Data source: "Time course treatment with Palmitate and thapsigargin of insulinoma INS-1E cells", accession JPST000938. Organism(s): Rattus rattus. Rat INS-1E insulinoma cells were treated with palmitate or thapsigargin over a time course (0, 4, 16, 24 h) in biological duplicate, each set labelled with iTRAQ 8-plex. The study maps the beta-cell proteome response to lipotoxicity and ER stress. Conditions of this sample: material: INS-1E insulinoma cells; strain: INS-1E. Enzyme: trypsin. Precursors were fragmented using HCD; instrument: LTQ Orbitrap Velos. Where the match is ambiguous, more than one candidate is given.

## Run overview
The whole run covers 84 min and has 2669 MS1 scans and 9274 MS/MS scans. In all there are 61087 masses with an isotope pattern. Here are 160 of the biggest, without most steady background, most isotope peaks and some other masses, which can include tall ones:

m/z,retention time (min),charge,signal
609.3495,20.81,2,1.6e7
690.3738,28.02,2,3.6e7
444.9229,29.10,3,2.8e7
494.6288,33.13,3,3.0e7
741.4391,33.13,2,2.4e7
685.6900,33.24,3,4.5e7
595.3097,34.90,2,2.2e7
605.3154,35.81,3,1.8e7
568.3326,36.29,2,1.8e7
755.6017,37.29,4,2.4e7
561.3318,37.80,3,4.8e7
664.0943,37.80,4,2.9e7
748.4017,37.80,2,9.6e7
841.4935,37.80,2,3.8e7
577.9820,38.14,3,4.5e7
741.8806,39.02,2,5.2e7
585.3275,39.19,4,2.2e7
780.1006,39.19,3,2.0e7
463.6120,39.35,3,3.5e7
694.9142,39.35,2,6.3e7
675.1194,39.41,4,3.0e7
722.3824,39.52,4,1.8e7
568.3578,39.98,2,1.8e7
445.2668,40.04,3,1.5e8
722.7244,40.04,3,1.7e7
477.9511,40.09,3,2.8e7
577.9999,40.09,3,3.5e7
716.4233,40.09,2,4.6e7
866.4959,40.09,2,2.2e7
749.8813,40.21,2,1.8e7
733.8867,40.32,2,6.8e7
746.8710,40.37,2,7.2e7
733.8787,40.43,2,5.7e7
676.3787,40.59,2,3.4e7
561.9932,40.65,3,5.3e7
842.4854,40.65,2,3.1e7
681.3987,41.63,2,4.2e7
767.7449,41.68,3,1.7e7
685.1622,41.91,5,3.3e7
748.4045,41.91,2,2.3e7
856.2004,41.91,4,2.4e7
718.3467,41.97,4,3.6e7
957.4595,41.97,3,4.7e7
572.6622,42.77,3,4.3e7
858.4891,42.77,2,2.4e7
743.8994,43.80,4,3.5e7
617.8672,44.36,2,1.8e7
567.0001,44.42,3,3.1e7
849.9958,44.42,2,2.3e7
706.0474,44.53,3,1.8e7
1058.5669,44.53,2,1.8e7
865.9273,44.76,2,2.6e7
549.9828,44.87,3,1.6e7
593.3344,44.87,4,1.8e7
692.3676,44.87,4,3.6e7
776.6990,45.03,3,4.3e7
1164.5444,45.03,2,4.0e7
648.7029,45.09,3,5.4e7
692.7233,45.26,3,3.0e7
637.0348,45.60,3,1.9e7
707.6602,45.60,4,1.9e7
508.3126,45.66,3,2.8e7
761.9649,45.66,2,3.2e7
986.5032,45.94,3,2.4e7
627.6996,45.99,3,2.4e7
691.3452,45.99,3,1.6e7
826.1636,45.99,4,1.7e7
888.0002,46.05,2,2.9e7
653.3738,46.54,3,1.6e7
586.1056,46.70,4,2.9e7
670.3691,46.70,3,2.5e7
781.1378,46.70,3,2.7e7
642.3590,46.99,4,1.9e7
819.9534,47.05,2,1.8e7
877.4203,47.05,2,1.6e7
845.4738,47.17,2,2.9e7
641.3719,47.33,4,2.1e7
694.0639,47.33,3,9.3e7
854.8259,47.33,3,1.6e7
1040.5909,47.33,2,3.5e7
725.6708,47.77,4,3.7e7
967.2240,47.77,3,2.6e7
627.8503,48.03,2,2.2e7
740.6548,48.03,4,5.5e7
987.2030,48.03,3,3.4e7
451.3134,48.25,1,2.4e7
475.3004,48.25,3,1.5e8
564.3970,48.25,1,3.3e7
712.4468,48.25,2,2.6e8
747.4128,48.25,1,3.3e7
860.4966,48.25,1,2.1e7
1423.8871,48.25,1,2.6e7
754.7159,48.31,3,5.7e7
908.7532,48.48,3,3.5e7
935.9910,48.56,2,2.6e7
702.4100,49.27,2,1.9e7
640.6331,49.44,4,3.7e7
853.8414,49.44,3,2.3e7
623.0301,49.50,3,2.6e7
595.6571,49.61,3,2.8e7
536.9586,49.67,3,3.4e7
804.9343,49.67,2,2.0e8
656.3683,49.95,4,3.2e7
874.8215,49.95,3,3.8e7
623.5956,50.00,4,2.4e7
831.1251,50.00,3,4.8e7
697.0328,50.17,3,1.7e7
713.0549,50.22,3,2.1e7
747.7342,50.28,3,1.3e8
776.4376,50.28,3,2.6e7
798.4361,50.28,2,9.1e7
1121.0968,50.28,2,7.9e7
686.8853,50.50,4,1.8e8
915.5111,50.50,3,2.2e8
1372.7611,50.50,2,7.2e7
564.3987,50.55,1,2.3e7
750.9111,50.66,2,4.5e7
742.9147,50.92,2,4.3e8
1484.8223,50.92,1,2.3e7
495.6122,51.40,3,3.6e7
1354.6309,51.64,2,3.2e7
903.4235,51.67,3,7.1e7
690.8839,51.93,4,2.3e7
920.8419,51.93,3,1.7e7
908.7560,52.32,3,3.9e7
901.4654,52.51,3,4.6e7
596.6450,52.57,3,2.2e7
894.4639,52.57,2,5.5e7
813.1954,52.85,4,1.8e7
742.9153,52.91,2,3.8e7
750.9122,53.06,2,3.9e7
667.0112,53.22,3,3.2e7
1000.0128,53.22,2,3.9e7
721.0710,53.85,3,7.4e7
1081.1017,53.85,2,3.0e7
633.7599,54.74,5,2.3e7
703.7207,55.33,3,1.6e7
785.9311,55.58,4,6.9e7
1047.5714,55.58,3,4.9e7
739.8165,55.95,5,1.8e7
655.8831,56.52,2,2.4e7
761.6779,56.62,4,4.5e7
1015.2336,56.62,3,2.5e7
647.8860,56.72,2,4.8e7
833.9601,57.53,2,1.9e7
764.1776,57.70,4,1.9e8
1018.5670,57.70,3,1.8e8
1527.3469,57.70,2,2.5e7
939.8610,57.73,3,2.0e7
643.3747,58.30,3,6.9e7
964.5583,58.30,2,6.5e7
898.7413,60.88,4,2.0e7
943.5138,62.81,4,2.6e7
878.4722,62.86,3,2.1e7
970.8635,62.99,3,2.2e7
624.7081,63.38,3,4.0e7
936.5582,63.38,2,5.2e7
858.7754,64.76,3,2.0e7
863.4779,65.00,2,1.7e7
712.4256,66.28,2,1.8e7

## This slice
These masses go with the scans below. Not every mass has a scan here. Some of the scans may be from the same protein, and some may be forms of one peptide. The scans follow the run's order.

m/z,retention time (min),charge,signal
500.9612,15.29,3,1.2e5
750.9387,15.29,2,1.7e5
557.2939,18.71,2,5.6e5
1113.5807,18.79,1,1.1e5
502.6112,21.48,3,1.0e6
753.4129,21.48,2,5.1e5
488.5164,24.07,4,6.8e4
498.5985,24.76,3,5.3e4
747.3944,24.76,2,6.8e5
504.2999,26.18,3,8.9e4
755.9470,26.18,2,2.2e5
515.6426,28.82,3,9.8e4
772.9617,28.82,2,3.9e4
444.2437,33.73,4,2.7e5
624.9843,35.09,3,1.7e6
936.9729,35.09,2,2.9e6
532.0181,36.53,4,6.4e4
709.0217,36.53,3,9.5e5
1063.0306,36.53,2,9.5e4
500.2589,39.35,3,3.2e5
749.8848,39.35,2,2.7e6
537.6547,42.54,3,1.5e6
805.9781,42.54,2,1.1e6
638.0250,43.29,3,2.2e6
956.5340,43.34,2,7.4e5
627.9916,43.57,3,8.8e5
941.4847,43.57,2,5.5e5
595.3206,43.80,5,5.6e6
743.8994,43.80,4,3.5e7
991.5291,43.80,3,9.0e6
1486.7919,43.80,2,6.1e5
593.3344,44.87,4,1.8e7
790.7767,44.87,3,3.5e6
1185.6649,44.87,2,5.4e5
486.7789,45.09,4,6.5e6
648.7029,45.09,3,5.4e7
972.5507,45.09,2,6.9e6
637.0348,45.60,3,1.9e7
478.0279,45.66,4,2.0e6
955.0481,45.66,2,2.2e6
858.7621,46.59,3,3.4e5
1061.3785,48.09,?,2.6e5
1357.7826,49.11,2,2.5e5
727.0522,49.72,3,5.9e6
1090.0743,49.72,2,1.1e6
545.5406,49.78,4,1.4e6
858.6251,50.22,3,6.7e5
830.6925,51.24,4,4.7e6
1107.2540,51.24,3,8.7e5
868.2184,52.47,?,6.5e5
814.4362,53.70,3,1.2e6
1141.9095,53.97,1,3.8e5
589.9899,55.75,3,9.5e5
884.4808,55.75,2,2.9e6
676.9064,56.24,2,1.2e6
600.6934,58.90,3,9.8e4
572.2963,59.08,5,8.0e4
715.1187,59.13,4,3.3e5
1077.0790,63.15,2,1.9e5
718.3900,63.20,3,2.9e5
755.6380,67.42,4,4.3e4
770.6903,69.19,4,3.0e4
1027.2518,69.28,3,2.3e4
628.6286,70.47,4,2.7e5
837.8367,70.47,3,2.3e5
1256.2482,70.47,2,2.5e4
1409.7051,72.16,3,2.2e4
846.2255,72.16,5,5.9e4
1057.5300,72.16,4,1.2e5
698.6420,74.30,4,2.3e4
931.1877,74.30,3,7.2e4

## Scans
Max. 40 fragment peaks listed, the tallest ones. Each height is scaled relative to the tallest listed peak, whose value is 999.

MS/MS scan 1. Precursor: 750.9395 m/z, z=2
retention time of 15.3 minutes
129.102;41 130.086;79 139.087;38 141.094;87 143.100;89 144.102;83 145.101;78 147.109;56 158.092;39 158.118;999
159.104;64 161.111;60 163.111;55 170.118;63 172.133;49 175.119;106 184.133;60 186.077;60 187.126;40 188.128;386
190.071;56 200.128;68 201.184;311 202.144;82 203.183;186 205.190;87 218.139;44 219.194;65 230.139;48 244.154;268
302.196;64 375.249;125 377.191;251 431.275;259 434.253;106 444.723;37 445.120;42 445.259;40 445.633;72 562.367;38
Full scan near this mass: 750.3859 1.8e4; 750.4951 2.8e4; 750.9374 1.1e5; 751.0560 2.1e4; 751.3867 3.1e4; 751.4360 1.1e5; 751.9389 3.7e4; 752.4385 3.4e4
Sequence: [+304.2054]-EAGGAFGK[+304.2054]R
Match probability: 90%
Runners-up: none found
Protein: ATPase inhibitor, mitochondrial (Atp5if1, Q03344, Rattus norvegicus)
Explained peaks: 158.092 = y1-NH3; 175.119 = y1; 434.253 = b1

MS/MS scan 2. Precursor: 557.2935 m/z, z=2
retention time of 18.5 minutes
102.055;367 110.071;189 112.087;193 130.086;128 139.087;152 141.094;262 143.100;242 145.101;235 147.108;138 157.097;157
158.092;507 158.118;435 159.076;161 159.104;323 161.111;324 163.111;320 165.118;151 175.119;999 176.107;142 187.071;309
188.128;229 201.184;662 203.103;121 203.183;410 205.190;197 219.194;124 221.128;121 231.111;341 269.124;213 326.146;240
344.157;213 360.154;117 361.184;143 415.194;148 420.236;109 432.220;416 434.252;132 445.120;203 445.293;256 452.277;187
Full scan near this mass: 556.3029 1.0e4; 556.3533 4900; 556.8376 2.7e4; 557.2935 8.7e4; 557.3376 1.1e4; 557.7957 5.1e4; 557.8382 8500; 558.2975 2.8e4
Sequence: [+304.2054]-FTEAGER
Match probability: 99%
Runners-up: none found
Protein: Large ribosomal subunit protein uL24m (Mrpl24, Q66H47, Rattus norvegicus)
Explained peaks: 102.055 = immonium E; 112.087 = immonium R-NH3; 158.092 = y1-NH3; 175.119 = y1; 344.157 = y3-NH3; 361.184 = y3; 415.194 = y4-NH3; 432.220 = y4; 452.277 = b1

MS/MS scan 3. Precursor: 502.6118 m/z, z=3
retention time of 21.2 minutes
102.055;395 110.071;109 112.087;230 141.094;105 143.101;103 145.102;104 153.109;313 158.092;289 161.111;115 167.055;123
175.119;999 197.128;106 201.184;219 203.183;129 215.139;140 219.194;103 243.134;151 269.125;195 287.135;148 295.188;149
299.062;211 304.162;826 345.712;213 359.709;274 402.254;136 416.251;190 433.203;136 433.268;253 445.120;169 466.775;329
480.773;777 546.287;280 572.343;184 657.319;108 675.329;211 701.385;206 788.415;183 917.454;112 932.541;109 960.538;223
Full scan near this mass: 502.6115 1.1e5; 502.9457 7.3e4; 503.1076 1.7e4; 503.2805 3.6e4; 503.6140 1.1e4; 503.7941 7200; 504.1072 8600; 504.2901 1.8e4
Sequence: [+304.2054]-QRELEIEER
Match probability: 99%
Runners-up: none found
Protein: Eukaryotic translation initiation factor 3 subunit A (Eif3a, Q1JU68, Rattus norvegicus)
Explained peaks: 102.055 = immonium E; 112.087 = immonium R-NH3; 158.092 = y1-NH3; 175.119 = y1; 215.139 = int(EL-CO); 243.134 = int(EL); 287.135 = y2-NH3; 295.188 = b2^2; 304.162 = y2; 359.709 = b3^2; 416.251 = b4^2; 433.203 = y3; 433.268 = b1; 480.773 = b5^2; 546.287 = y4; 572.343 = b2-NH3; 657.319 = y5-H2O; 675.329 = y5; 701.385 = b3-NH3; 788.415 = y6; 917.454 = y7; 932.541 = a5; 960.538 = b5

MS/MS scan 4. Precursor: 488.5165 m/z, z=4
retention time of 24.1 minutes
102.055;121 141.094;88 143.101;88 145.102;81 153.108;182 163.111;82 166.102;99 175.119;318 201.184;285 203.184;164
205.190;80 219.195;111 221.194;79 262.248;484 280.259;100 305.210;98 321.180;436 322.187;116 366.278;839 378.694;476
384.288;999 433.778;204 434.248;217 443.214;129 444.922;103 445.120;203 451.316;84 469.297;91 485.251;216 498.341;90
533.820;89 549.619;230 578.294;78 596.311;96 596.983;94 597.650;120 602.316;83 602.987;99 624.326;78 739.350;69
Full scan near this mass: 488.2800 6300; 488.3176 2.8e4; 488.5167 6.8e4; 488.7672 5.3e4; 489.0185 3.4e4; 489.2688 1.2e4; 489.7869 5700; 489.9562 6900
Sequence: [+304.2054]-EK[+304.2054]AEEDRYFR
Match probability: 99%
Runners-up: none found
Protein: ATPase inhibitor, mitochondrial (Atp5if1, Q03344, Rattus norvegicus)
Explained peaks: 102.055 = immonium E; 175.119 = y1; 305.210 = cleaved tag; 321.180 = y4^2; 322.187 = y2; 378.694 = y5^2; 433.778 = b2^2; 443.214 = y6^2; 469.297 = b3^2; 485.251 = y3; 533.820 = b4^2; 624.326 = y4-NH3; 739.350 = y5-NH3

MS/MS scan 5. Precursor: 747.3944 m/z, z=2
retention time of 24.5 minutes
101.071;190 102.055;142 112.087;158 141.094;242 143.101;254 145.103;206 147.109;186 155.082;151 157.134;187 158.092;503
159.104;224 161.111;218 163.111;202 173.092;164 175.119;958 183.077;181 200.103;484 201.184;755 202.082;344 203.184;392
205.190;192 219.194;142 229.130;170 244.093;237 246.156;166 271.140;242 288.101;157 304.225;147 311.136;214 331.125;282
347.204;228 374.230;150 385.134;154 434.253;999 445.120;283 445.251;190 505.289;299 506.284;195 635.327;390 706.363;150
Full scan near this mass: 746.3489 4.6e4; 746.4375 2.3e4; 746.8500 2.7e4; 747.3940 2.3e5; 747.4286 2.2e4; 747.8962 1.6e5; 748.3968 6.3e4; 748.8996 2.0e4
Sequence: [+304.2054]-SNEAQAIETAR
Match probability: 99%
Runners-up: none found
Protein: Ubiquitin-conjugating enzyme E2 N (Ube2n, Q9EQX9, Rattus norvegicus)
Explained peaks: 101.071 = immonium Q; 102.055 = immonium E; 112.087 = immonium R-NH3; 158.092 = y1-NH3; 175.119 = y1; 229.130 = y2-NH3; 246.156 = y2; 271.140 = int(AQA); 347.204 = y3; 506.284 = b2; 635.327 = b3; 706.363 = b4

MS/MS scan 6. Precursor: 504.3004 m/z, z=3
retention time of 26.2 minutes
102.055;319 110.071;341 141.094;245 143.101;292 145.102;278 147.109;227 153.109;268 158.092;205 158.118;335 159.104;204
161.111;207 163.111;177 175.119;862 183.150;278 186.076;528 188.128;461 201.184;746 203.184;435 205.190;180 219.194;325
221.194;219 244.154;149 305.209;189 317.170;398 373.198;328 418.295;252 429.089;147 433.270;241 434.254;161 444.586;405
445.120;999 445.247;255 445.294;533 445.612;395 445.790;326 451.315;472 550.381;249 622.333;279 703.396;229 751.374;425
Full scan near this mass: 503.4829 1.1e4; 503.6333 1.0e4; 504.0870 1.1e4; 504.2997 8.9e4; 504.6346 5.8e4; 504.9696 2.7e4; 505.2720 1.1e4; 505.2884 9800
Sequence: [+304.2054]-STEEPIVK[+304.2054]
Match probability: 90%
Runners-up: none found
Protein: Cullin-3 (Cul3, B5DF89, Rattus norvegicus)
Explained peaks: 102.055 = immonium E; 305.209 = cleaved tag; 451.315 = y1; 550.381 = y2; 622.333 = b3; 751.374 = b4

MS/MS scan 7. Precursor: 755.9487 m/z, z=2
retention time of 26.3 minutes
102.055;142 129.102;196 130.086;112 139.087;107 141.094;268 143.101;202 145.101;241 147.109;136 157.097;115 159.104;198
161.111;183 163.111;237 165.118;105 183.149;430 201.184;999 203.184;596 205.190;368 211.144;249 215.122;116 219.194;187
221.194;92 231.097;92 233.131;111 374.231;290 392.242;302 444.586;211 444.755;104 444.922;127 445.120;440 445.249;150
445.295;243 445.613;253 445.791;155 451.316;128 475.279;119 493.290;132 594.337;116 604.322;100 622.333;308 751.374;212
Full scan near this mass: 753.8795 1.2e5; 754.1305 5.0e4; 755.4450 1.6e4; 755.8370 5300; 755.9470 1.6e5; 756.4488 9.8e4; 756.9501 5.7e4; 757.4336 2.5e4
Same neutral mass as scan 6, in a different charge state and at about the same time. The peaks in common include scan 6's b3, b4 and y1.
Sequence: [+304.2054]-STEEPIVK[+304.2054]
Match probability: 99%
Runners-up: none found
Protein: Cullin-3 (Cul3, B5DF89, Rattus norvegicus)
Explained peaks: 102.055 = immonium E; 392.242 = b1; 451.316 = y1; 475.279 = b2-H2O; 493.290 = b2; 594.337 = a3; 604.322 = b3-H2O; 622.333 = b3; 751.374 = b4

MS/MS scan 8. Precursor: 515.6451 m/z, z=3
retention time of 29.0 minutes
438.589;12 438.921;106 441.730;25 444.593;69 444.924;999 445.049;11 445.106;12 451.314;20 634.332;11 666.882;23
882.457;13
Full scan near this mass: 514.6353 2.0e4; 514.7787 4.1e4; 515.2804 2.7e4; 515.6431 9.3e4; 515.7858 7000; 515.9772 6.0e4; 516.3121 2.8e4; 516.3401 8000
Sequence: [+304.2054]-DHVPELVK[+304.2054]
Match probability: 90%
Runners-up: none found
Protein: N-myc proto-oncogene protein (Mycn, Q63379, Rattus norvegicus)
Explained peaks: 441.730 = b5^2; 451.314 = y1; 882.457 = b5

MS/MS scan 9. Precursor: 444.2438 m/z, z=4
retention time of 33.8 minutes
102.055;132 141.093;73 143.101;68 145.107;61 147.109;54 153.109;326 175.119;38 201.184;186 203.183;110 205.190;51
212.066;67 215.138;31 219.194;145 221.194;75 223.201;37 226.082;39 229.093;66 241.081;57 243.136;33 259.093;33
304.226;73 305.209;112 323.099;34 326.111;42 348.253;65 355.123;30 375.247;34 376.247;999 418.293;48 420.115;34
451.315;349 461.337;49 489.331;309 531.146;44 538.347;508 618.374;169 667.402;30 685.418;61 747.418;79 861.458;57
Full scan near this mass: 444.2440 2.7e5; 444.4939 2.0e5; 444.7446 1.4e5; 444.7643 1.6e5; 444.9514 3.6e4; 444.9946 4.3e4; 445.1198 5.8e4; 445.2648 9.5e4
Sequence: [+304.2054]-ALEENNNFSK[+304.2054]
Match probability: 65%
Runners-up: [+304.2054]-AIEENNNFSK[+304.2054] (35%)
Protein: Stathmin-2 (Stmn2, P21818, Rattus norvegicus) (or a close relative)
Explained peaks for the first candidate: 102.055 = immonium E; 215.138 = int(LE-CO); 229.093 = int(NN); 241.081 = int(EE-H2O); 243.136 = int(LE); 259.093 = int(EE); 305.209 = cleaved tag; 348.253 = a1; 376.247 = b1; 451.315 = y1; 461.337 = a2; 489.331 = b2; 538.347 = y2; 618.374 = b3; 667.402 = y3-H2O; 685.418 = y3; 747.418 = b4; 861.458 = b5

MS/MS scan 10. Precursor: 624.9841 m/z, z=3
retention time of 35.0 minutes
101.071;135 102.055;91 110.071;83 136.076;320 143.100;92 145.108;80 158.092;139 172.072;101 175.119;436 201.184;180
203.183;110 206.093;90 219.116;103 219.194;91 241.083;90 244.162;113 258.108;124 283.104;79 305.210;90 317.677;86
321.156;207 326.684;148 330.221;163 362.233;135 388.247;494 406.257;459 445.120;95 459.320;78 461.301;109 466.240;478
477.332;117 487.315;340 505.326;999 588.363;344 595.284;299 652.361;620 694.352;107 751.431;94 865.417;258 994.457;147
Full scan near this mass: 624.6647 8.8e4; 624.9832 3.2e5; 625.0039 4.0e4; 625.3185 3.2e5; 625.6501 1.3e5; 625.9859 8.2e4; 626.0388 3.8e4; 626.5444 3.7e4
Sequence: [+304.2054]-TVM[+15.9949]VQEGNVEGAYR
Match probability: 99%
Runners-up: none found
Protein: Mitochondrial ribosomal protein S21 (Predicted), isoform CRA_a (Mrps21, F7FNX8, Rattus norvegicus)
Explained peaks: 101.071 = immonium Q; 102.055 = immonium E; 136.076 = immonium Y; 158.092 = y1-NH3; 172.072 = int(GN); 175.119 = y1; 258.108 = int(QE); 305.210 = cleaved tag; 321.156 = y2-NH3; 406.257 = b1; 466.240 = y4; 477.332 = a2; 487.315 = b2-H2O; 505.326 = b2; 588.363 = b3-CH4SO; 595.284 = y5; 652.361 = b3; 694.352 = y6; 751.431 = b4; 865.417 = y8; 994.457 = y9

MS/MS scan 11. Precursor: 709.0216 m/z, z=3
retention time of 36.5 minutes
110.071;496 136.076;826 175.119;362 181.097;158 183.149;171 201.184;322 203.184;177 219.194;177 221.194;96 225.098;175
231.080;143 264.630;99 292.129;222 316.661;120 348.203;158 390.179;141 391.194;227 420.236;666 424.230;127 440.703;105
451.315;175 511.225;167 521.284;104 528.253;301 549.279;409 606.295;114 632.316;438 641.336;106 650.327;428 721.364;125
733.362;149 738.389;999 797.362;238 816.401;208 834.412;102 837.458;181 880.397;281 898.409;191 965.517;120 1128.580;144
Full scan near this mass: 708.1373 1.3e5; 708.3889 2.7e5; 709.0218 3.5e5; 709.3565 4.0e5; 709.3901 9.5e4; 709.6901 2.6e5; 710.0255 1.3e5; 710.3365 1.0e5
Sequence: [+304.2054]-DETM[+15.9949]TVYQVPIHSER
Match probability: 99%
Runners-up: none found
Protein: Zinc phosphodiesterase ELAC protein 2 (Elac2, Q8CGS5, Rattus norvegicus)
Explained peaks: 110.071 = immonium H; 136.076 = immonium Y; 175.119 = y1; 225.098 = int(HS); 264.630 = y4^2; 292.129 = int(YQ); 348.203 = int(PIH); 391.194 = y3; 420.236 = b1; 511.225 = y4-NH3; 521.284 = a2; 528.253 = y4; 549.279 = b2; 632.316 = b3-H2O; 641.336 = y5; 650.327 = b3; 721.364 = y6-NH3; 733.362 = b4-CH4SO; 738.389 = y6; 797.362 = b4; 834.412 = b5-CH4SO; 837.458 = y7; 880.397 = b5-H2O; 898.409 = b5; 965.517 = y8; 1128.580 = y9

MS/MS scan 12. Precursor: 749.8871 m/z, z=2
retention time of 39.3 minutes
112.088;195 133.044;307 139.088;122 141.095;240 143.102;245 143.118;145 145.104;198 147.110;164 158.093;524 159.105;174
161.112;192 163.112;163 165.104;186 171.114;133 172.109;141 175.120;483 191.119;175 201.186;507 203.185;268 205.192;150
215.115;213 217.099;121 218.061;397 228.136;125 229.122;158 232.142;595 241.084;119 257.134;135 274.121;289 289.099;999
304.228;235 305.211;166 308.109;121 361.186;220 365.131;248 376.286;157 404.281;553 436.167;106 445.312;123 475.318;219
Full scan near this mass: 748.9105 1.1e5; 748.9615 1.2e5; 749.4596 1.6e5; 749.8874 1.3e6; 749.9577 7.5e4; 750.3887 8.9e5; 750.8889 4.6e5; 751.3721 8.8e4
Sequence: [+304.2054]-VAFC[+57.0215]GAVEEGR
Match probability: 99%
Runners-up: none found
Protein: Aldehyde dehydrogenase family 16 member A1 (Aldh16a1, Q3T1L0, Rattus norvegicus)
Explained peaks: 112.088 = immonium R-NH3; 133.044 = immonium C(cam); 158.093 = y1-NH3; 175.120 = y1; 215.115 = y2-NH3; 228.136 = int(GAV); 232.142 = y2; 289.099 = int(C[+57.0215]GA); 305.211 = cleaved tag; 361.186 = y3; 365.131 = int(FC[+57.0215]G); 376.286 = a1; 404.281 = b1; 436.167 = int(AFC[+57.0215]G); 475.318 = b2

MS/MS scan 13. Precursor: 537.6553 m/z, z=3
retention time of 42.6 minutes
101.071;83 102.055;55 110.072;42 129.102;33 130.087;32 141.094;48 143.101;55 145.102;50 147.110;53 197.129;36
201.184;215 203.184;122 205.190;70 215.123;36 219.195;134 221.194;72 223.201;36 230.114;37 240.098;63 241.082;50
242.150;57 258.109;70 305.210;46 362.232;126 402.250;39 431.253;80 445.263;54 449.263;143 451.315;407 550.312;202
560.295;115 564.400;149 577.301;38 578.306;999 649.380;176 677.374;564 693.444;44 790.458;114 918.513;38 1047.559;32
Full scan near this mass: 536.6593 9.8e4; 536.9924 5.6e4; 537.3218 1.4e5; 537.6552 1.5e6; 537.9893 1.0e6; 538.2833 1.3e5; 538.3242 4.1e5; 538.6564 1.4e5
Sequence: [+304.2054]-GSEVIQEIK[+304.2054]
Match probability: 99%
Runners-up: none found
Protein: Ro60, Y RNA binding protein (Ro60, A0ABK0LK12, Rattus norvegicus)
Explained peaks: 101.071 = immonium Q; 102.055 = immonium E; 230.114 = int(QE-CO); 240.098 = int(QE-H2O); 242.150 = int(IQ); 258.109 = int(QE); 305.210 = cleaved tag; 362.232 = b1; 402.250 = y4-H2O^2; 431.253 = b2-H2O; 449.263 = b2; 451.315 = y1; 550.312 = a3; 560.295 = b3-H2O; 564.400 = y2; 578.306 = b3; 649.380 = a4; 677.374 = b4; 693.444 = y3; 790.458 = b5; 918.513 = b6; 1047.559 = b7

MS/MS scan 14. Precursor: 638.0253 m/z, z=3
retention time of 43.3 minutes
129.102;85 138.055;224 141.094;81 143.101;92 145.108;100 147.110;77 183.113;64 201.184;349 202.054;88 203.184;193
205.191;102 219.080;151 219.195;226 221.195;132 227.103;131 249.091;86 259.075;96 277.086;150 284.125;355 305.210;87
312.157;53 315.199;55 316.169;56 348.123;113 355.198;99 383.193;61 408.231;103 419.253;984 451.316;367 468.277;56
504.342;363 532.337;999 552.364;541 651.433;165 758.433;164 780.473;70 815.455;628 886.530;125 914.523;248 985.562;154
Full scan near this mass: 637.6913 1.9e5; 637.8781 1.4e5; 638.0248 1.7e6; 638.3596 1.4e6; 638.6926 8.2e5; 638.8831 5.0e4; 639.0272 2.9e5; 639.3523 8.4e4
Sequence: [+304.2054]-NLPEGVAM[+15.9949]EVTK[+304.2054]
Match probability: 99%
Runners-up: none found
Protein: Small ribosomal subunit protein uS10m (Mrps10, Q7TQ82, Rattus norvegicus)
Explained peaks: 219.080 = int(AM[+15.9949]); 227.103 = int(PE); 249.091 = int(M[+15.9949]E-CO); 259.075 = int(M[+15.9949]E-H2O); 277.086 = int(M[+15.9949]E); 284.125 = int(PEG); 305.210 = cleaved tag; 348.123 = int(AM[+15.9949]E); 383.193 = int(PEGV); 419.253 = b1; 451.316 = y1; 504.342 = a2; 532.337 = b2; 552.364 = y2; 651.433 = y3; 758.433 = b4; 780.473 = y4; 815.455 = b5; 886.530 = a6; 914.523 = b6; 985.562 = b7

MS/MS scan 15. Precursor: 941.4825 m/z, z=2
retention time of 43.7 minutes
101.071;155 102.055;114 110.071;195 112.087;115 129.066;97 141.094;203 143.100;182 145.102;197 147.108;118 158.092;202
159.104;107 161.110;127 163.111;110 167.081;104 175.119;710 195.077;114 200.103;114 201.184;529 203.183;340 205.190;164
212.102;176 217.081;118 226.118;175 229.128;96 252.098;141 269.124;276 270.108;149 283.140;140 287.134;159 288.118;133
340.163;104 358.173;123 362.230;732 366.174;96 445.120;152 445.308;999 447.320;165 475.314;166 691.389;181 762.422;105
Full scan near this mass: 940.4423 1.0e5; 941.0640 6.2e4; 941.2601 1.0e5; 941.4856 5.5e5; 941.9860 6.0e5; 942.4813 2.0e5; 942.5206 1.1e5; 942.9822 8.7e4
Sequence: [+304.2054]-GLSEAAGQTAQM[+15.9949]LER
Match probability: 90%
Runners-up: none found
Protein: Kinesin family member 4A (Kif4a, E9PSJ3, Rattus norvegicus)
Explained peaks: 101.071 = immonium Q; 102.055 = immonium E; 112.087 = immonium R-NH3; 158.092 = y1-NH3; 175.119 = y1; 200.103 = int(AAG); 270.108 = int(SEA-H2O); 287.134 = y2-NH3; 288.118 = int(SEA); 358.173 = int(AGQT); 362.230 = b1; 447.320 = a2; 475.314 = b2; 691.389 = b4; 762.422 = b5

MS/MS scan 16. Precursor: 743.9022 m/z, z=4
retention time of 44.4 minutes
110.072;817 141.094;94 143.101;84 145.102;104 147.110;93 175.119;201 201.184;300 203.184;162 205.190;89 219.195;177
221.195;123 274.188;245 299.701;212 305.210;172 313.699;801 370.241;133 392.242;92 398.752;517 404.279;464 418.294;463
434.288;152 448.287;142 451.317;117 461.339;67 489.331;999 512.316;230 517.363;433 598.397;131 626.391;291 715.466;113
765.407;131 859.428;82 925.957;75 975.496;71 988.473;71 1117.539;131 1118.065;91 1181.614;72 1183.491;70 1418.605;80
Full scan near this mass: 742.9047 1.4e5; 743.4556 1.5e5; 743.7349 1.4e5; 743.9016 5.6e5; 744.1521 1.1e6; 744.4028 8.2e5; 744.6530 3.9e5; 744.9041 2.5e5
Sequence: [+304.2054]-LAHLGVQVK[+304.2054]GEDEEDNNLEVR
Match probability: 99%
Runners-up: none found
Protein: Dolichyl-diphosphooligosaccharide--protein glycosyltransferase subunit 1 (Rpn1, P07153, Rattus norvegicus)
Explained peaks: 110.072 = immonium H; 175.119 = y1; 274.188 = y2; 305.210 = cleaved tag; 313.699 = b3^2; 370.241 = b4^2; 398.752 = b5^2; 418.294 = b1; 448.287 = b6^2; 461.339 = a2; 489.331 = b2; 512.316 = b7^2; 598.397 = a3; 626.391 = b3; 859.428 = y7; 925.957 = y13^2; 975.496 = y14^2; 988.473 = y8; 1418.605 = y12

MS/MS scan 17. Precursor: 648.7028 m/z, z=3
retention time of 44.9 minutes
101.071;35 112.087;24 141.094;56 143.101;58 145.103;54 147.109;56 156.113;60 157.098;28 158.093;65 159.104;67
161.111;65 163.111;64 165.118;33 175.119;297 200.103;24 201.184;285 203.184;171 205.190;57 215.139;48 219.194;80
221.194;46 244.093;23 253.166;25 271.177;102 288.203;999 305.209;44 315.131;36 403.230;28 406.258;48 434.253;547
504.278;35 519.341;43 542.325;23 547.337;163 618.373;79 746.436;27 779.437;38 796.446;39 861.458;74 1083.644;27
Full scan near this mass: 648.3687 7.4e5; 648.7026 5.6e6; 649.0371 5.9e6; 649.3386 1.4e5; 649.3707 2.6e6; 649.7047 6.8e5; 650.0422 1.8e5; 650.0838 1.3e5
Sequence: [+304.2054]-EIAQDFK[+304.2054]TDLR
Match probability: 99%
Runners-up: none found
Protein: Histone H3 (H3c13, A6KLN8, Rattus norvegicus) (or a close relative)
Explained peaks: 101.071 = immonium Q; 112.087 = immonium R-NH3; 158.093 = y1-NH3; 175.119 = y1; 200.103 = int(AQ); 244.093 = int(QD); 271.177 = y2-NH3; 288.203 = y2; 305.209 = cleaved tag; 315.131 = int(AQD); 403.230 = y3; 406.258 = a1; 434.253 = b1; 504.278 = y4; 519.341 = a2; 542.325 = y6^2; 547.337 = b2; 618.373 = b3; 746.436 = b4; 796.446 = int(DFK[+304.2054]T); 861.458 = b5; 1083.644 = y6

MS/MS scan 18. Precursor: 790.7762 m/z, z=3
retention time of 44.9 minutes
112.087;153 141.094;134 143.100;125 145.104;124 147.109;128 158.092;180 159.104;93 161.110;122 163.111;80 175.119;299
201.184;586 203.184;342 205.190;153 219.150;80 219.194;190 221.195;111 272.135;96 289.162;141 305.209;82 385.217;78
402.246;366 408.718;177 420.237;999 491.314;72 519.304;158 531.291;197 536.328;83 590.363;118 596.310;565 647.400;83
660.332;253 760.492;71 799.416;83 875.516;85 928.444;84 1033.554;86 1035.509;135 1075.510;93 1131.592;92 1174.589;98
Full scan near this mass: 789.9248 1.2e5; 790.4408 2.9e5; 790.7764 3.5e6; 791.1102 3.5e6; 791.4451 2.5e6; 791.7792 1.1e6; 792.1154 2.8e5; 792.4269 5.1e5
Sequence: [+304.2054]-DVK[+304.2054]IDVFEREEIGGR
Match probability: 99%
Runners-up: none found
Protein: Prenylcysteine oxidase 1 (Pcyox1, Q99ML5, Rattus norvegicus)
Explained peaks: 112.087 = immonium R-NH3; 158.092 = y1-NH3; 175.119 = y1; 272.135 = y3-NH3; 289.162 = y3; 305.209 = cleaved tag; 385.217 = y4-NH3; 402.246 = y4; 408.718 = y7^2; 420.237 = b1; 491.314 = a2; 519.304 = b2; 531.291 = y5; 590.363 = b5^2; 596.310 = y10^2; 660.332 = y6; 760.492 = int(VK[+304.2054]ID); 928.444 = y8-NH3; 1075.510 = y9-NH3; 1174.589 = y10-NH3

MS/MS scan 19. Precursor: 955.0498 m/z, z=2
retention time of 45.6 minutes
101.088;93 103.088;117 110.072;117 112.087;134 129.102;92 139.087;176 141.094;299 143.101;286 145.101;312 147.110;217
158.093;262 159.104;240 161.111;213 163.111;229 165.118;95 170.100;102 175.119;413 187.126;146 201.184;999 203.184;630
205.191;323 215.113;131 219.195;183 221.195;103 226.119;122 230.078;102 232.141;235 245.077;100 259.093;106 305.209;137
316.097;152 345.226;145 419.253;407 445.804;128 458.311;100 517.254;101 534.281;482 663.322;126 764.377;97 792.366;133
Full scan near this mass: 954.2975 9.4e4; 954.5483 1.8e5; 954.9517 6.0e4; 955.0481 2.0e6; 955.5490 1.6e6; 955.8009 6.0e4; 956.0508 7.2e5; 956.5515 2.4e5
Sequence: [+304.2054]-NDEELNK[+304.2054]LLGR
Match probability: 99%
Runners-up: none found
Protein: Histone H2A type 1-C (P0C169, Rattus norvegicus) (or a close relative)
Explained peaks: 112.087 = immonium R-NH3; 158.093 = y1-NH3; 175.119 = y1; 215.113 = y2-NH3; 232.141 = y2; 305.209 = cleaved tag; 345.226 = y3; 419.253 = b1; 445.804 = y5^2; 458.311 = y4; 517.254 = b2-NH3; 534.281 = b2; 663.322 = b3; 764.377 = a4; 792.366 = b4

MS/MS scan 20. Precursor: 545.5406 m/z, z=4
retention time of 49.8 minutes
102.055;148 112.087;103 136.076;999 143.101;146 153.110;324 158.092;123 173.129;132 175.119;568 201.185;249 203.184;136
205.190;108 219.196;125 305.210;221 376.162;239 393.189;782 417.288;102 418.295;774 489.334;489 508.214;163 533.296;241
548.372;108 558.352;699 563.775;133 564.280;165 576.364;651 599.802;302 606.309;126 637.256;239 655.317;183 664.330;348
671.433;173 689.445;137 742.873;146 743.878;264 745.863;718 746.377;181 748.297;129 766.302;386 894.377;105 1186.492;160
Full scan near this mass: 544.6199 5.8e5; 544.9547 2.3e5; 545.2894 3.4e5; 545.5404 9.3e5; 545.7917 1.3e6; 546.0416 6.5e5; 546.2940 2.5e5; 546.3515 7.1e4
Sequence: [+304.2054]-LASIYEK[+304.2054]EEDW[+31.9898]R
Match probability: 90%
Runners-up: none found
Protein: COP9 signalosome complex subunit 4 (Cops4, Q68FS2, Rattus norvegicus)
Explained peaks: 102.055 = immonium E; 112.087 = immonium R-NH3; 136.076 = immonium Y; 158.092 = y1-NH3; 175.119 = y1; 305.210 = cleaved tag; 376.162 = y2-NH3; 393.189 = y2; 418.295 = b1; 489.334 = b2; 508.214 = y3; 548.372 = a3; 558.352 = b3-H2O; 564.280 = y10^3; 576.364 = b3; 599.802 = y6^2; 637.256 = y4; 655.317 = y7-H2O^2; 664.330 = y7^2; 671.433 = b4-H2O; 689.445 = b4; 745.863 = y8^2; 746.377 = y8^2+i; 748.297 = y5-H2O; 766.302 = y5

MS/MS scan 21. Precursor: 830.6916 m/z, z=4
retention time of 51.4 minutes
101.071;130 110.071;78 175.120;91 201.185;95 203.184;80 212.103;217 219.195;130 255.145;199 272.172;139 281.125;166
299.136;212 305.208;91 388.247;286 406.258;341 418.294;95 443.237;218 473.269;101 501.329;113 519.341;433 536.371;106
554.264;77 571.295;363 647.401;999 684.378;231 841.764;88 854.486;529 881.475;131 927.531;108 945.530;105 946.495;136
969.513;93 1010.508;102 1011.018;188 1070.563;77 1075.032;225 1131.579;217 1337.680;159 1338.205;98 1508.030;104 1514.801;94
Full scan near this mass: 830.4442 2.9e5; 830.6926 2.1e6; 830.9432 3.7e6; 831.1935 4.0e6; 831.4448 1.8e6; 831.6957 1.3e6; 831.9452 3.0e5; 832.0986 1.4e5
Sequence: [+304.2054]-TLQPNSLLEEEHVREVATDGLLQGNPR
Match probability: 99%
Runners-up: none found
Protein: peptidylprolyl isomerase (Fkbp15, A0A8I5ZXY2, Rattus norvegicus)
Explained peaks: 101.071 = immonium Q; 110.071 = immonium H; 175.120 = y1; 212.103 = int(PN); 255.145 = y2-NH3; 272.172 = y2; 281.125 = int(PNS-H2O); 299.136 = int(PNS); 305.208 = cleaved tag; 406.258 = b1; 443.237 = y4; 501.329 = b2-H2O; 519.341 = b2; 554.264 = y5-NH3; 571.295 = y5; 647.401 = b3; 684.378 = y6; 841.764 = b20^3; 854.486 = y8; 881.475 = y16^2; 927.531 = b6-H2O; 945.530 = b6; 969.513 = y9; 1010.508 = y18^2; 1011.018 = y18^2+i; 1070.563 = y10; 1075.032 = y19^2; 1131.579 = y20^2

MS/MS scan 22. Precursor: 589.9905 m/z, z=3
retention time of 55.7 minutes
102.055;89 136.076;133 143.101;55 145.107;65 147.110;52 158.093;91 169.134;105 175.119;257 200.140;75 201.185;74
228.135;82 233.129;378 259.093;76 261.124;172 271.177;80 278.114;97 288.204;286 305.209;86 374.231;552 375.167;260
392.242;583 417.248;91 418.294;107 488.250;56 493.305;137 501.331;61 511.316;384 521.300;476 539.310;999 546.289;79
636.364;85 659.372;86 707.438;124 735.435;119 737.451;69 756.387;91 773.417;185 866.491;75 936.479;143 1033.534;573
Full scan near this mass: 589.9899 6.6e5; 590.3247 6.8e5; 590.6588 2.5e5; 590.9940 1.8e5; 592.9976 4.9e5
Sequence: [+304.2054]-SFPVPYNLEELR
Match probability: 99%
Runners-up: none found
Protein: UDP-glucuronosyltransferase 1A6 (Ugt1a6, P08430, Rattus norvegicus)
Explained peaks: 102.055 = immonium E; 136.076 = immonium Y; 158.093 = y1-NH3; 175.119 = y1; 200.140 = int(NL-CO); 228.135 = int(NL); 233.129 = int(PY-CO); 259.093 = int(EE); 261.124 = int(PY); 271.177 = y2-NH3; 278.114 = int(YN); 288.204 = y2; 305.209 = cleaved tag; 375.167 = int(PYN); 392.242 = b1; 417.248 = y3; 488.250 = int(PYNL); 511.316 = a2; 521.300 = b2-H2O; 539.310 = b2; 546.289 = y4; 636.364 = b3; 659.372 = y5; 707.438 = a4; 735.435 = b4; 756.387 = y6-NH3; 773.417 = y6; 936.479 = y7; 1033.534 = y8

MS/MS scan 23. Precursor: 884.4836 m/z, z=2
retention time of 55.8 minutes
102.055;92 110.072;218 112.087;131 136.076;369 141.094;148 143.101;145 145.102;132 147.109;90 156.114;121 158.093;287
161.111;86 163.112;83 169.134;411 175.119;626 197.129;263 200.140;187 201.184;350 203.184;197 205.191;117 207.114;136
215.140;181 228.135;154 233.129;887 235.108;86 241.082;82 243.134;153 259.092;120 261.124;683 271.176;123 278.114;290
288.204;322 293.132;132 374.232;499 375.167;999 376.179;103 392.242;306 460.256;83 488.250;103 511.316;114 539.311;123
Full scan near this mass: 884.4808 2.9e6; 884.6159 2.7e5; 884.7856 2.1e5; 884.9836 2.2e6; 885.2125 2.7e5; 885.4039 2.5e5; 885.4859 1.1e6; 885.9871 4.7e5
Sequence: [+304.2054]-SEERRFLEELR
Match probability: 85%
Runners-up: none found
Explained peaks: 102.055 = immonium E; 112.087 = immonium R-NH3; 158.093 = y1-NH3; 175.119 = y1; 271.176 = y2-NH3; 288.204 = y2; 392.242 = b1

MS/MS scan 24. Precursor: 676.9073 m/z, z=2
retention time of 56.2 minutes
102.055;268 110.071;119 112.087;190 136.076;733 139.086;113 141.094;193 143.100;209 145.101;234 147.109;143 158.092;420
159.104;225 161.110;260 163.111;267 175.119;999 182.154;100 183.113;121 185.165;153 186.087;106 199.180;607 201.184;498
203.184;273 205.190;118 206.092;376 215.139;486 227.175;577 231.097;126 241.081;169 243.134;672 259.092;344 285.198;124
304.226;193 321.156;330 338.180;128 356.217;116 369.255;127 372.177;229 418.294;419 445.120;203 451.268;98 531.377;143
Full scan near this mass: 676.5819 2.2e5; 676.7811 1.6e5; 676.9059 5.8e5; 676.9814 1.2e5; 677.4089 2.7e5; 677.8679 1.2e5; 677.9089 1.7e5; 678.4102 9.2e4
Sequence: [+304.2054]-LLLEEIYR
Match probability: 98%
Runners-up: none found
Protein: Ac1292 (Rcl1, Q7TQ76, Rattus norvegicus)
Explained peaks: 102.055 = immonium E; 112.087 = immonium R-NH3; 136.076 = immonium Y; 158.092 = y1-NH3; 175.119 = y1; 321.156 = y2-NH3; 338.180 = y2; 356.217 = int(LLE); 372.177 = int(LEE); 418.294 = b1; 451.268 = y3; 531.377 = b2

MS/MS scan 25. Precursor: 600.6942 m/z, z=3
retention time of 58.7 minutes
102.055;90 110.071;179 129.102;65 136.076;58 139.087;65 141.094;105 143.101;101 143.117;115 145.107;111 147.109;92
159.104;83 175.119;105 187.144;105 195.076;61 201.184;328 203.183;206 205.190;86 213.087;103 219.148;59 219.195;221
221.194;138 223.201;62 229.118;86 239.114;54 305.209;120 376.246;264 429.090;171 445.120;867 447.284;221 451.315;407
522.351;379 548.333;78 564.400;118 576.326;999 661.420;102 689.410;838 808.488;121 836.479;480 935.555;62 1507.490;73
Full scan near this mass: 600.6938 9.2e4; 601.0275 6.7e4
Sequence: [+304.2054]-AAELFVETIAK[+304.2054]
Match probability: 99%
Runners-up: none found
Protein: DNA polymerase epsilon 4, accessory subunit (Pole4, A0ABK0L8D4, Rattus norvegicus)
Explained peaks: 102.055 = immonium E; 229.118 = int(VE); 305.209 = cleaved tag; 376.246 = b1; 447.284 = b2; 451.315 = y1; 522.351 = y2; 548.333 = a3; 576.326 = b3; 661.420 = a4; 689.410 = b4; 808.488 = a5; 836.479 = b5

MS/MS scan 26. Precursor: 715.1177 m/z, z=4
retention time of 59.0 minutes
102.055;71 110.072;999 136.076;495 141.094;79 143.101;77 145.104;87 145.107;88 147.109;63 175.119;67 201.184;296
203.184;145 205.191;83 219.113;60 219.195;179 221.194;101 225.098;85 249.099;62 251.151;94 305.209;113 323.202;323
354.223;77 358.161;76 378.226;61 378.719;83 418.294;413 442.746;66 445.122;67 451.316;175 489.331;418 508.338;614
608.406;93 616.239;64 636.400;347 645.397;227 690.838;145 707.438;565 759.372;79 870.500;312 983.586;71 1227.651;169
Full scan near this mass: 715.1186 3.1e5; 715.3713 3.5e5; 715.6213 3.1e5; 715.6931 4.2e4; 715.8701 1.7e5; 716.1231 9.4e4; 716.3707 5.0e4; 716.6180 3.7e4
Sequence: [+304.2054]-LAFAYLEDLHSEFDEQHGK[+304.2054]
Match probability: 99%
Runners-up: none found
Protein: Vesicle-trafficking protein SEC22b (Sec22b, Q4KM74, Rattus norvegicus)
Explained peaks: 102.055 = immonium E; 110.072 = immonium H; 136.076 = immonium Y; 219.113 = int(AF); 225.098 = int(HS); 251.151 = int(LH); 305.209 = cleaved tag; 323.202 = y3^2; 358.161 = int(LED); 378.719 = y4-NH3^2; 418.294 = b1; 442.746 = y5-H2O^2; 451.316 = y1; 489.331 = b2; 508.338 = y2; 608.406 = a3; 636.400 = b3; 645.397 = y3; 690.838 = y9^2; 707.438 = b4; 759.372 = y10^2; 870.500 = b5; 983.586 = b6; 1227.651 = b8

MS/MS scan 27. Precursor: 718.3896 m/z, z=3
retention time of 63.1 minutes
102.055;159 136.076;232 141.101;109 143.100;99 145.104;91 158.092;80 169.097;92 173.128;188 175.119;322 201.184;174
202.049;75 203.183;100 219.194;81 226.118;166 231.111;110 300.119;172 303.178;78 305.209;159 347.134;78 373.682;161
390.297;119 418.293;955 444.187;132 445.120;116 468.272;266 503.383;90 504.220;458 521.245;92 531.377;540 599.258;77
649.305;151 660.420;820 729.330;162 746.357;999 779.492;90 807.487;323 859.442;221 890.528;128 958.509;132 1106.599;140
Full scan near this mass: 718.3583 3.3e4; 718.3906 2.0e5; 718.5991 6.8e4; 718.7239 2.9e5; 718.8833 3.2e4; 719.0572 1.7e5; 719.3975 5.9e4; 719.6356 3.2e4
Sequence: [+304.2054]-LIEFTESAVIPQW[+31.9898]QR
Match probability: 90%
Runners-up: none found
Protein: Alanine--tRNA ligase, mitochondrial (Aars2, D3ZX08, Rattus norvegicus)
Explained peaks: 102.055 = immonium E; 158.092 = y1-NH3; 175.119 = y1; 226.118 = int(PQ); 303.178 = y2; 305.209 = cleaved tag; 347.134 = int(QW[+31.9898]); 373.682 = y5^2; 390.297 = a1; 418.293 = b1; 444.187 = int(PQW[+31.9898]); 503.383 = a2; 504.220 = y3-NH3; 521.245 = y3; 531.377 = b2; 649.305 = y4; 660.420 = b3; 729.330 = y5-NH3; 746.357 = y5; 779.492 = a4; 807.487 = b4; 859.442 = y6; 890.528 = b5-H2O; 958.509 = y7; 1106.599 = b7-H2O

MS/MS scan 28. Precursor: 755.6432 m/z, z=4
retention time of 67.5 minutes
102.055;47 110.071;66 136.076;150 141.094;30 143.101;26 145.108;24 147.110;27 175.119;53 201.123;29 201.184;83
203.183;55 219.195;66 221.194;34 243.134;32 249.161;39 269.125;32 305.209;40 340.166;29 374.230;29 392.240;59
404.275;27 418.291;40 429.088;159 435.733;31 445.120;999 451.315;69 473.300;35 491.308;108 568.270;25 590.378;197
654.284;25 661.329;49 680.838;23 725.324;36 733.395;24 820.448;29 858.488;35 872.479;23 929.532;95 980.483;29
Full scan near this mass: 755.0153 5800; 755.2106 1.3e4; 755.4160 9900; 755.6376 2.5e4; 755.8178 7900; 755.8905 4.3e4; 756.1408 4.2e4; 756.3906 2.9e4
Sequence: no peptide assigned
A peptide near this m/z would explain some peaks: [+304.2054]-SVVPGGGAVEAALSIYLENYATSM[+15.9949]GSR, 4+, precursor 755.64. Ions: 175.119 = y1; 491.308 = b2; 590.378 = b3; 654.284 = y6; 725.324 = y7; 858.488 = b7; 929.532 = b8

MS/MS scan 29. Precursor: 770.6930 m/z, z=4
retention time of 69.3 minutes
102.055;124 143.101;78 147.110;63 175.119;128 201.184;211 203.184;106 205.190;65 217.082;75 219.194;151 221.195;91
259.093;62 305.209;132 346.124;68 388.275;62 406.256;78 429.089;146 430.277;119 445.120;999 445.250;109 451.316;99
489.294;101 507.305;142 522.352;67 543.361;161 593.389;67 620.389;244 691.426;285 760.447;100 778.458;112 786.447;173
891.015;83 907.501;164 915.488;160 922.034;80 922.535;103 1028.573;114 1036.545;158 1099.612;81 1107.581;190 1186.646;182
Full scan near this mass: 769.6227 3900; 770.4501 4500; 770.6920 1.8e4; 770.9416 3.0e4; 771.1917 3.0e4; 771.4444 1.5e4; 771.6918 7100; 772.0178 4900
Sequence: [+304.2054]-TTLASEEALQK[+304.2054]ISALENELAALR
Match probability: 99%
Runners-up: none found
Protein: Mitochondrial fission regulator 1 (Mtfr1, G3V9A7, Rattus norvegicus)
Explained peaks: 102.055 = immonium E; 175.119 = y1; 217.082 = int(SE); 259.093 = int(EE); 305.209 = cleaved tag; 346.124 = int(SEE); 406.256 = b1; 430.277 = y4; 489.294 = b2-H2O; 507.305 = b2; 543.361 = y5; 620.389 = b3; 691.426 = b4; 760.447 = b5-H2O; 778.458 = b5; 786.447 = y7; 891.015 = b11^2; 907.501 = b6; 915.488 = y8; 922.034 = y14-NH3^2; 922.535 = y14-NH3^2+i; 1028.573 = y9; 1036.545 = b7; 1099.612 = y10; 1107.581 = b8; 1186.646 = y11

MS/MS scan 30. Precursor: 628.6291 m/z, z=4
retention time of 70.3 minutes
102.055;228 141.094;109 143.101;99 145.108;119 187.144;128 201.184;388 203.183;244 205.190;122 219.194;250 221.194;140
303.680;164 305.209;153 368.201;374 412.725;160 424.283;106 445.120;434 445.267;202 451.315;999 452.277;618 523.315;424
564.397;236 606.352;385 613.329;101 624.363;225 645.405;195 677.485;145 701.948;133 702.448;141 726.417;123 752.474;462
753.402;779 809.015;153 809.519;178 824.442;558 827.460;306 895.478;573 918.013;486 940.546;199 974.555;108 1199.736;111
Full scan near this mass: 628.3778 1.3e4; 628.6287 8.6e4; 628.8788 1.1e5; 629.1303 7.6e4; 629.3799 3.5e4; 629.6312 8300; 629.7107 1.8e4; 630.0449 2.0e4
Sequence: [+304.2054]-FATEAAITILRIDDLIK[+304.2054]
Match probability: 99%
Runners-up: none found
Protein: T-complex protein 1 subunit alpha (Tcp1, P28480, Rattus norvegicus)
Explained peaks: 102.055 = immonium E; 305.209 = cleaved tag; 424.283 = a1; 445.267 = y5-H2O^2; 451.315 = y1; 452.277 = b1; 523.315 = b2; 564.397 = y2; 606.352 = b3-H2O; 624.363 = b3; 645.405 = y8^2; 677.485 = y3; 701.948 = y9^2; 702.448 = y9^2+i; 752.474 = y10^2; 753.402 = b4; 809.015 = y11^2; 809.519 = y11^2+i; 824.442 = b5; 895.478 = b6; 918.013 = b14^2; 974.555 = b15^2

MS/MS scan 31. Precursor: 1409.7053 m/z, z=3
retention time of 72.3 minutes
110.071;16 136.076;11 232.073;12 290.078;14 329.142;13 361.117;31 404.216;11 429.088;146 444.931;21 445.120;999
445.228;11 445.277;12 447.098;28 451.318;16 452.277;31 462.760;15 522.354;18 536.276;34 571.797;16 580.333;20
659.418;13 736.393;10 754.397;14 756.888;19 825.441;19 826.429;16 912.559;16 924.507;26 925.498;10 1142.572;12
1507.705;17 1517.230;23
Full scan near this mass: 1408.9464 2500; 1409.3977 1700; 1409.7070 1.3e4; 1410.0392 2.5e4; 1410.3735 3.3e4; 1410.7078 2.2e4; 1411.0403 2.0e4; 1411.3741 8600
Sequence: [+304.2054]-FQSSAVM[+15.9949]ALQEAC[+57.0215]ESYLVGLFEDTNLC[+57.0215]AIHAK[+304.2054]
Match probability: 90%
Runners-up: none found
Protein: a variant or close relative of Histone H3 (H3c13, A6KLN8, Rattus norvegicus)
Explained peaks: 110.071 = immonium H; 136.076 = immonium Y; 451.318 = y1; 452.277 = b1; 522.354 = y2; 580.333 = b2; 659.418 = y3; 736.393 = b4-H2O; 754.397 = b4; 825.441 = b5; 924.507 = b6; 925.498 = b6+i; 1142.572 = b8

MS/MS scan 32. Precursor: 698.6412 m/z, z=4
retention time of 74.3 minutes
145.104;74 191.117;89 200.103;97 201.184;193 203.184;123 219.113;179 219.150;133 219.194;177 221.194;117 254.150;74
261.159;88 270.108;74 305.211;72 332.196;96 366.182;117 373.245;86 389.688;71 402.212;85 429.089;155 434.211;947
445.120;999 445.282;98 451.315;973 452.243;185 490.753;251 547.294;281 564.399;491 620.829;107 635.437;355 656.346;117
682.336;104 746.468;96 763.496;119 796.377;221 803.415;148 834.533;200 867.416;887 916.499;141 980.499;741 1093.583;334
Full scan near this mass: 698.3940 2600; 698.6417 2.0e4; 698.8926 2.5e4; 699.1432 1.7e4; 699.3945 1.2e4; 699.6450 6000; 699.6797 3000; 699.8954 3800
Sequence: [+304.2054]-M[+15.9949]TENALLFAFVEGTLAQAIK[+304.2054]
Match probability: 99%
Runners-up: none found
Protein: Midasin (Mdn1, A0A0G2K9L9, Rattus norvegicus)
Explained peaks: 191.117 = int(FA-CO); 200.103 = int(AQ); 219.113 = int(FA); 261.159 = int(LF); 305.211 = cleaved tag; 332.196 = int(LFA); 366.182 = int(FAF); 445.282 = int(ALLF); 451.315 = y1; 452.243 = b1; 564.399 = y2; 635.437 = y3; 682.336 = b3; 746.468 = y4-NH3; 763.496 = y4; 796.377 = b4; 803.415 = b5-CH4SO; 834.533 = y5; 867.416 = b5; 916.499 = b6-CH4SO; 980.499 = b6; 1093.583 = b7

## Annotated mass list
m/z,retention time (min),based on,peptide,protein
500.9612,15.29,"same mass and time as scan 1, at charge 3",[+304.2054]-EAGGAFGK[+304.2054]R,Atp5if1
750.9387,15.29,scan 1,[+304.2054]-EAGGAFGK[+304.2054]R,Atp5if1
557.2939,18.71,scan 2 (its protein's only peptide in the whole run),[+304.2054]-FTEAGER,Mrpl24 (rests on one peptide)
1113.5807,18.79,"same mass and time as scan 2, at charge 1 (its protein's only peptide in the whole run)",[+304.2054]-FTEAGER,Mrpl24 (rests on one peptide)
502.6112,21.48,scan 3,[+304.2054]-QRELEIEER,Eif3a
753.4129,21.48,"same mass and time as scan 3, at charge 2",[+304.2054]-QRELEIEER,Eif3a
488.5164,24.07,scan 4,[+304.2054]-EK[+304.2054]AEEDRYFR,Atp5if1
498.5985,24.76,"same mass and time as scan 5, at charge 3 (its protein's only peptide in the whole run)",[+304.2054]-SNEAQAIETAR,Ube2n (rests on one peptide)
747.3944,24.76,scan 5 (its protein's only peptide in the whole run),[+304.2054]-SNEAQAIETAR,Ube2n (rests on one peptide)
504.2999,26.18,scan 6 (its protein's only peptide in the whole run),[+304.2054]-STEEPIVK[+304.2054],Cul3 (rests on one peptide)
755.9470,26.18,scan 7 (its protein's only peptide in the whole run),[+304.2054]-STEEPIVK[+304.2054],Cul3 (rests on one peptide)
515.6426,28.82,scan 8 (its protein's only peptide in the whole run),[+304.2054]-DHVPELVK[+304.2054],Mycn (rests on one peptide)
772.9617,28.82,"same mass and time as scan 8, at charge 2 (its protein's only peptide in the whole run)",[+304.2054]-DHVPELVK[+304.2054],Mycn (rests on one peptide)
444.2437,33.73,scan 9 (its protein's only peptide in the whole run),[+304.2054]-ALEENNNFSK[+304.2054] (I or L uncertain),Stmn2 (or a close relative) (rests on one peptide)
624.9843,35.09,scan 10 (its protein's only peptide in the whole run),[+304.2054]-TVM[+15.9949]VQEGNVEGAYR,Mrps21 (rests on one peptide)
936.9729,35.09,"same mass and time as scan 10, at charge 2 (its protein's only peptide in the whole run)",[+304.2054]-TVM[+15.9949]VQEGNVEGAYR,Mrps21 (rests on one peptide)
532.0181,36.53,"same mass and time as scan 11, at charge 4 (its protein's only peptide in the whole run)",[+304.2054]-DETM[+15.9949]TVYQVPIHSER,Elac2 (rests on one peptide)
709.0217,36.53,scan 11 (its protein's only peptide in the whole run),[+304.2054]-DETM[+15.9949]TVYQVPIHSER,Elac2 (rests on one peptide)
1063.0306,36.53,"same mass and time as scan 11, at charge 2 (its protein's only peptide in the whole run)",[+304.2054]-DETM[+15.9949]TVYQVPIHSER,Elac2 (rests on one peptide)
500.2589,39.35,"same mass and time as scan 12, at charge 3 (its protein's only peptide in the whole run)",[+304.2054]-VAFC[+57.0215]GAVEEGR,Aldh16a1 (rests on one peptide)
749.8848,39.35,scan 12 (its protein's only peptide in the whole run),[+304.2054]-VAFC[+57.0215]GAVEEGR,Aldh16a1 (rests on one peptide)
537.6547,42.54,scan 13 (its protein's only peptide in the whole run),[+304.2054]-GSEVIQEIK[+304.2054],Ro60 (rests on one peptide)
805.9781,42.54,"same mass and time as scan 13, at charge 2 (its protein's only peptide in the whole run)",[+304.2054]-GSEVIQEIK[+304.2054],Ro60 (rests on one peptide)
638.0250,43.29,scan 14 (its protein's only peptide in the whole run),[+304.2054]-NLPEGVAM[+15.9949]EVTK[+304.2054],Mrps10 (rests on one peptide)
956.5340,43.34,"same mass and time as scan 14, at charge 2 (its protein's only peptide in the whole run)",[+304.2054]-NLPEGVAM[+15.9949]EVTK[+304.2054],Mrps10 (rests on one peptide)
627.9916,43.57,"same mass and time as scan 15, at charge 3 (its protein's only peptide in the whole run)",[+304.2054]-GLSEAAGQTAQM[+15.9949]LER,Kif4a (rests on one peptide)
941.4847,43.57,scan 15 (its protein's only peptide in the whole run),[+304.2054]-GLSEAAGQTAQM[+15.9949]LER,Kif4a (rests on one peptide)
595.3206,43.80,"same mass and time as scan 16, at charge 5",[+304.2054]-LAHLGVQVK[+304.2054]GEDEEDNNLEVR,Rpn1
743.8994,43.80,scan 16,[+304.2054]-LAHLGVQVK[+304.2054]GEDEEDNNLEVR,Rpn1
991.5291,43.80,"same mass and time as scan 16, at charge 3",[+304.2054]-LAHLGVQVK[+304.2054]GEDEEDNNLEVR,Rpn1
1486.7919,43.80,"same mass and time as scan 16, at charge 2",[+304.2054]-LAHLGVQVK[+304.2054]GEDEEDNNLEVR,Rpn1
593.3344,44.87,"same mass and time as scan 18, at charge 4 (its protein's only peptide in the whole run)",[+304.2054]-DVK[+304.2054]IDVFEREEIGGR,Pcyox1 (rests on one peptide)
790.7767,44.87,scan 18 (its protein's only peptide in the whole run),[+304.2054]-DVK[+304.2054]IDVFEREEIGGR,Pcyox1 (rests on one peptide)
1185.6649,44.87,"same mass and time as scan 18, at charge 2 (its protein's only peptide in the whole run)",[+304.2054]-DVK[+304.2054]IDVFEREEIGGR,Pcyox1 (rests on one peptide)
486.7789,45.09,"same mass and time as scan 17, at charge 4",[+304.2054]-EIAQDFK[+304.2054]TDLR,H3c13 (or a close relative)
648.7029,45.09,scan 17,[+304.2054]-EIAQDFK[+304.2054]TDLR,H3c13 (or a close relative)
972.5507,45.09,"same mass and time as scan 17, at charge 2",[+304.2054]-EIAQDFK[+304.2054]TDLR,H3c13 (or a close relative)
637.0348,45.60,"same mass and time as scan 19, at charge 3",[+304.2054]-NDEELNK[+304.2054]LLGR,Histone H2A type 1-C (P0C169) (or a close relative)
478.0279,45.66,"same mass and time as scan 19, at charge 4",[+304.2054]-NDEELNK[+304.2054]LLGR,Histone H2A type 1-C (P0C169) (or a close relative)
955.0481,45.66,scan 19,[+304.2054]-NDEELNK[+304.2054]LLGR,Histone H2A type 1-C (P0C169) (or a close relative)
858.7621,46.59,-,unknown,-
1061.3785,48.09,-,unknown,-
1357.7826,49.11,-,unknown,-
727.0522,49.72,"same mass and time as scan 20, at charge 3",[+304.2054]-LASIYEK[+304.2054]EEDW[+31.9898]R,Cops4
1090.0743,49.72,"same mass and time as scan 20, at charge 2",[+304.2054]-LASIYEK[+304.2054]EEDW[+31.9898]R,Cops4
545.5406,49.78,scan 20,[+304.2054]-LASIYEK[+304.2054]EEDW[+31.9898]R,Cops4
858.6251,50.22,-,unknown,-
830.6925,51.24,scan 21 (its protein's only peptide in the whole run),[+304.2054]-TLQPNSLLEEEHVREVATDGLLQGNPR,Fkbp15 (rests on one peptide)
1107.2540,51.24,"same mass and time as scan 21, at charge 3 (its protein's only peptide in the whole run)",[+304.2054]-TLQPNSLLEEEHVREVATDGLLQGNPR,Fkbp15 (rests on one peptide)
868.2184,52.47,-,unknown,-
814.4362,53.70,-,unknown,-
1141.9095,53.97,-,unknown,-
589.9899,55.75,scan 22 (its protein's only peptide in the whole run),[+304.2054]-SFPVPYNLEELR,Ugt1a6 (rests on one peptide)
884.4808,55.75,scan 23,[+304.2054]-SEERRFLEELR,-
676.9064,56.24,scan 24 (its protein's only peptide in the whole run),[+304.2054]-LLLEEIYR,Rcl1 (rests on one peptide)
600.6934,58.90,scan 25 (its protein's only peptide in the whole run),[+304.2054]-AAELFVETIAK[+304.2054],Pole4 (rests on one peptide)
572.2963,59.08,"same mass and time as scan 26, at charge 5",[+304.2054]-LAFAYLEDLHSEFDEQHGK[+304.2054],Sec22b
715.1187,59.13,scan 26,[+304.2054]-LAFAYLEDLHSEFDEQHGK[+304.2054],Sec22b
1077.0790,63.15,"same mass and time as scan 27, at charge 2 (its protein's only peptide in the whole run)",[+304.2054]-LIEFTESAVIPQW[+31.9898]QR,Aars2 (rests on one peptide)
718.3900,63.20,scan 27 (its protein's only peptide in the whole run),[+304.2054]-LIEFTESAVIPQW[+31.9898]QR,Aars2 (rests on one peptide)
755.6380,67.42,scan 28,unknown,-
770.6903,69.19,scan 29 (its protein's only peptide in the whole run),[+304.2054]-TTLASEEALQK[+304.2054]ISALENELAALR,Mtfr1 (rests on one peptide)
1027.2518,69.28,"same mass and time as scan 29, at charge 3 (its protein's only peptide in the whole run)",[+304.2054]-TTLASEEALQK[+304.2054]ISALENELAALR,Mtfr1 (rests on one peptide)
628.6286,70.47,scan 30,[+304.2054]-FATEAAITILRIDDLIK[+304.2054],Tcp1
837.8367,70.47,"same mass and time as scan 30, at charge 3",[+304.2054]-FATEAAITILRIDDLIK[+304.2054],Tcp1
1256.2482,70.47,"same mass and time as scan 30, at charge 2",[+304.2054]-FATEAAITILRIDDLIK[+304.2054],Tcp1
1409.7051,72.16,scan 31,[+304.2054]-FQSSAVM[+15.9949]ALQEAC[+57.0215]ESYLVGLFEDTNLC[+57.0215]AIHAK[+304.2054],a variant or close relative of H3c13
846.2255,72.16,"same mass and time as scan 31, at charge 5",[+304.2054]-FQSSAVM[+15.9949]ALQEAC[+57.0215]ESYLVGLFEDTNLC[+57.0215]AIHAK[+304.2054],a variant or close relative of H3c13
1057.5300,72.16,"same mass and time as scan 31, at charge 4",[+304.2054]-FQSSAVM[+15.9949]ALQEAC[+57.0215]ESYLVGLFEDTNLC[+57.0215]AIHAK[+304.2054],a variant or close relative of H3c13
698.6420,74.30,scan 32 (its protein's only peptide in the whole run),[+304.2054]-M[+15.9949]TENALLFAFVEGTLAQAIK[+304.2054],Mdn1 (rests on one peptide)
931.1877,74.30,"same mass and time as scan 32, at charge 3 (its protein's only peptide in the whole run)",[+304.2054]-M[+15.9949]TENALLFAFVEGTLAQAIK[+304.2054],Mdn1 (rests on one peptide)

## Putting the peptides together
- Scans 1 and 4: 2 peptides of ATPase inhibitor, mitochondrial (Atp5if1, Q03344, Rattus norvegicus). These scans cover residues 42-60 of its 107 residues.
- Scans 17 and 31: 2 peptides of Histone H3 (H3c13, A6KLN8, Rattus norvegicus) or of its close relatives.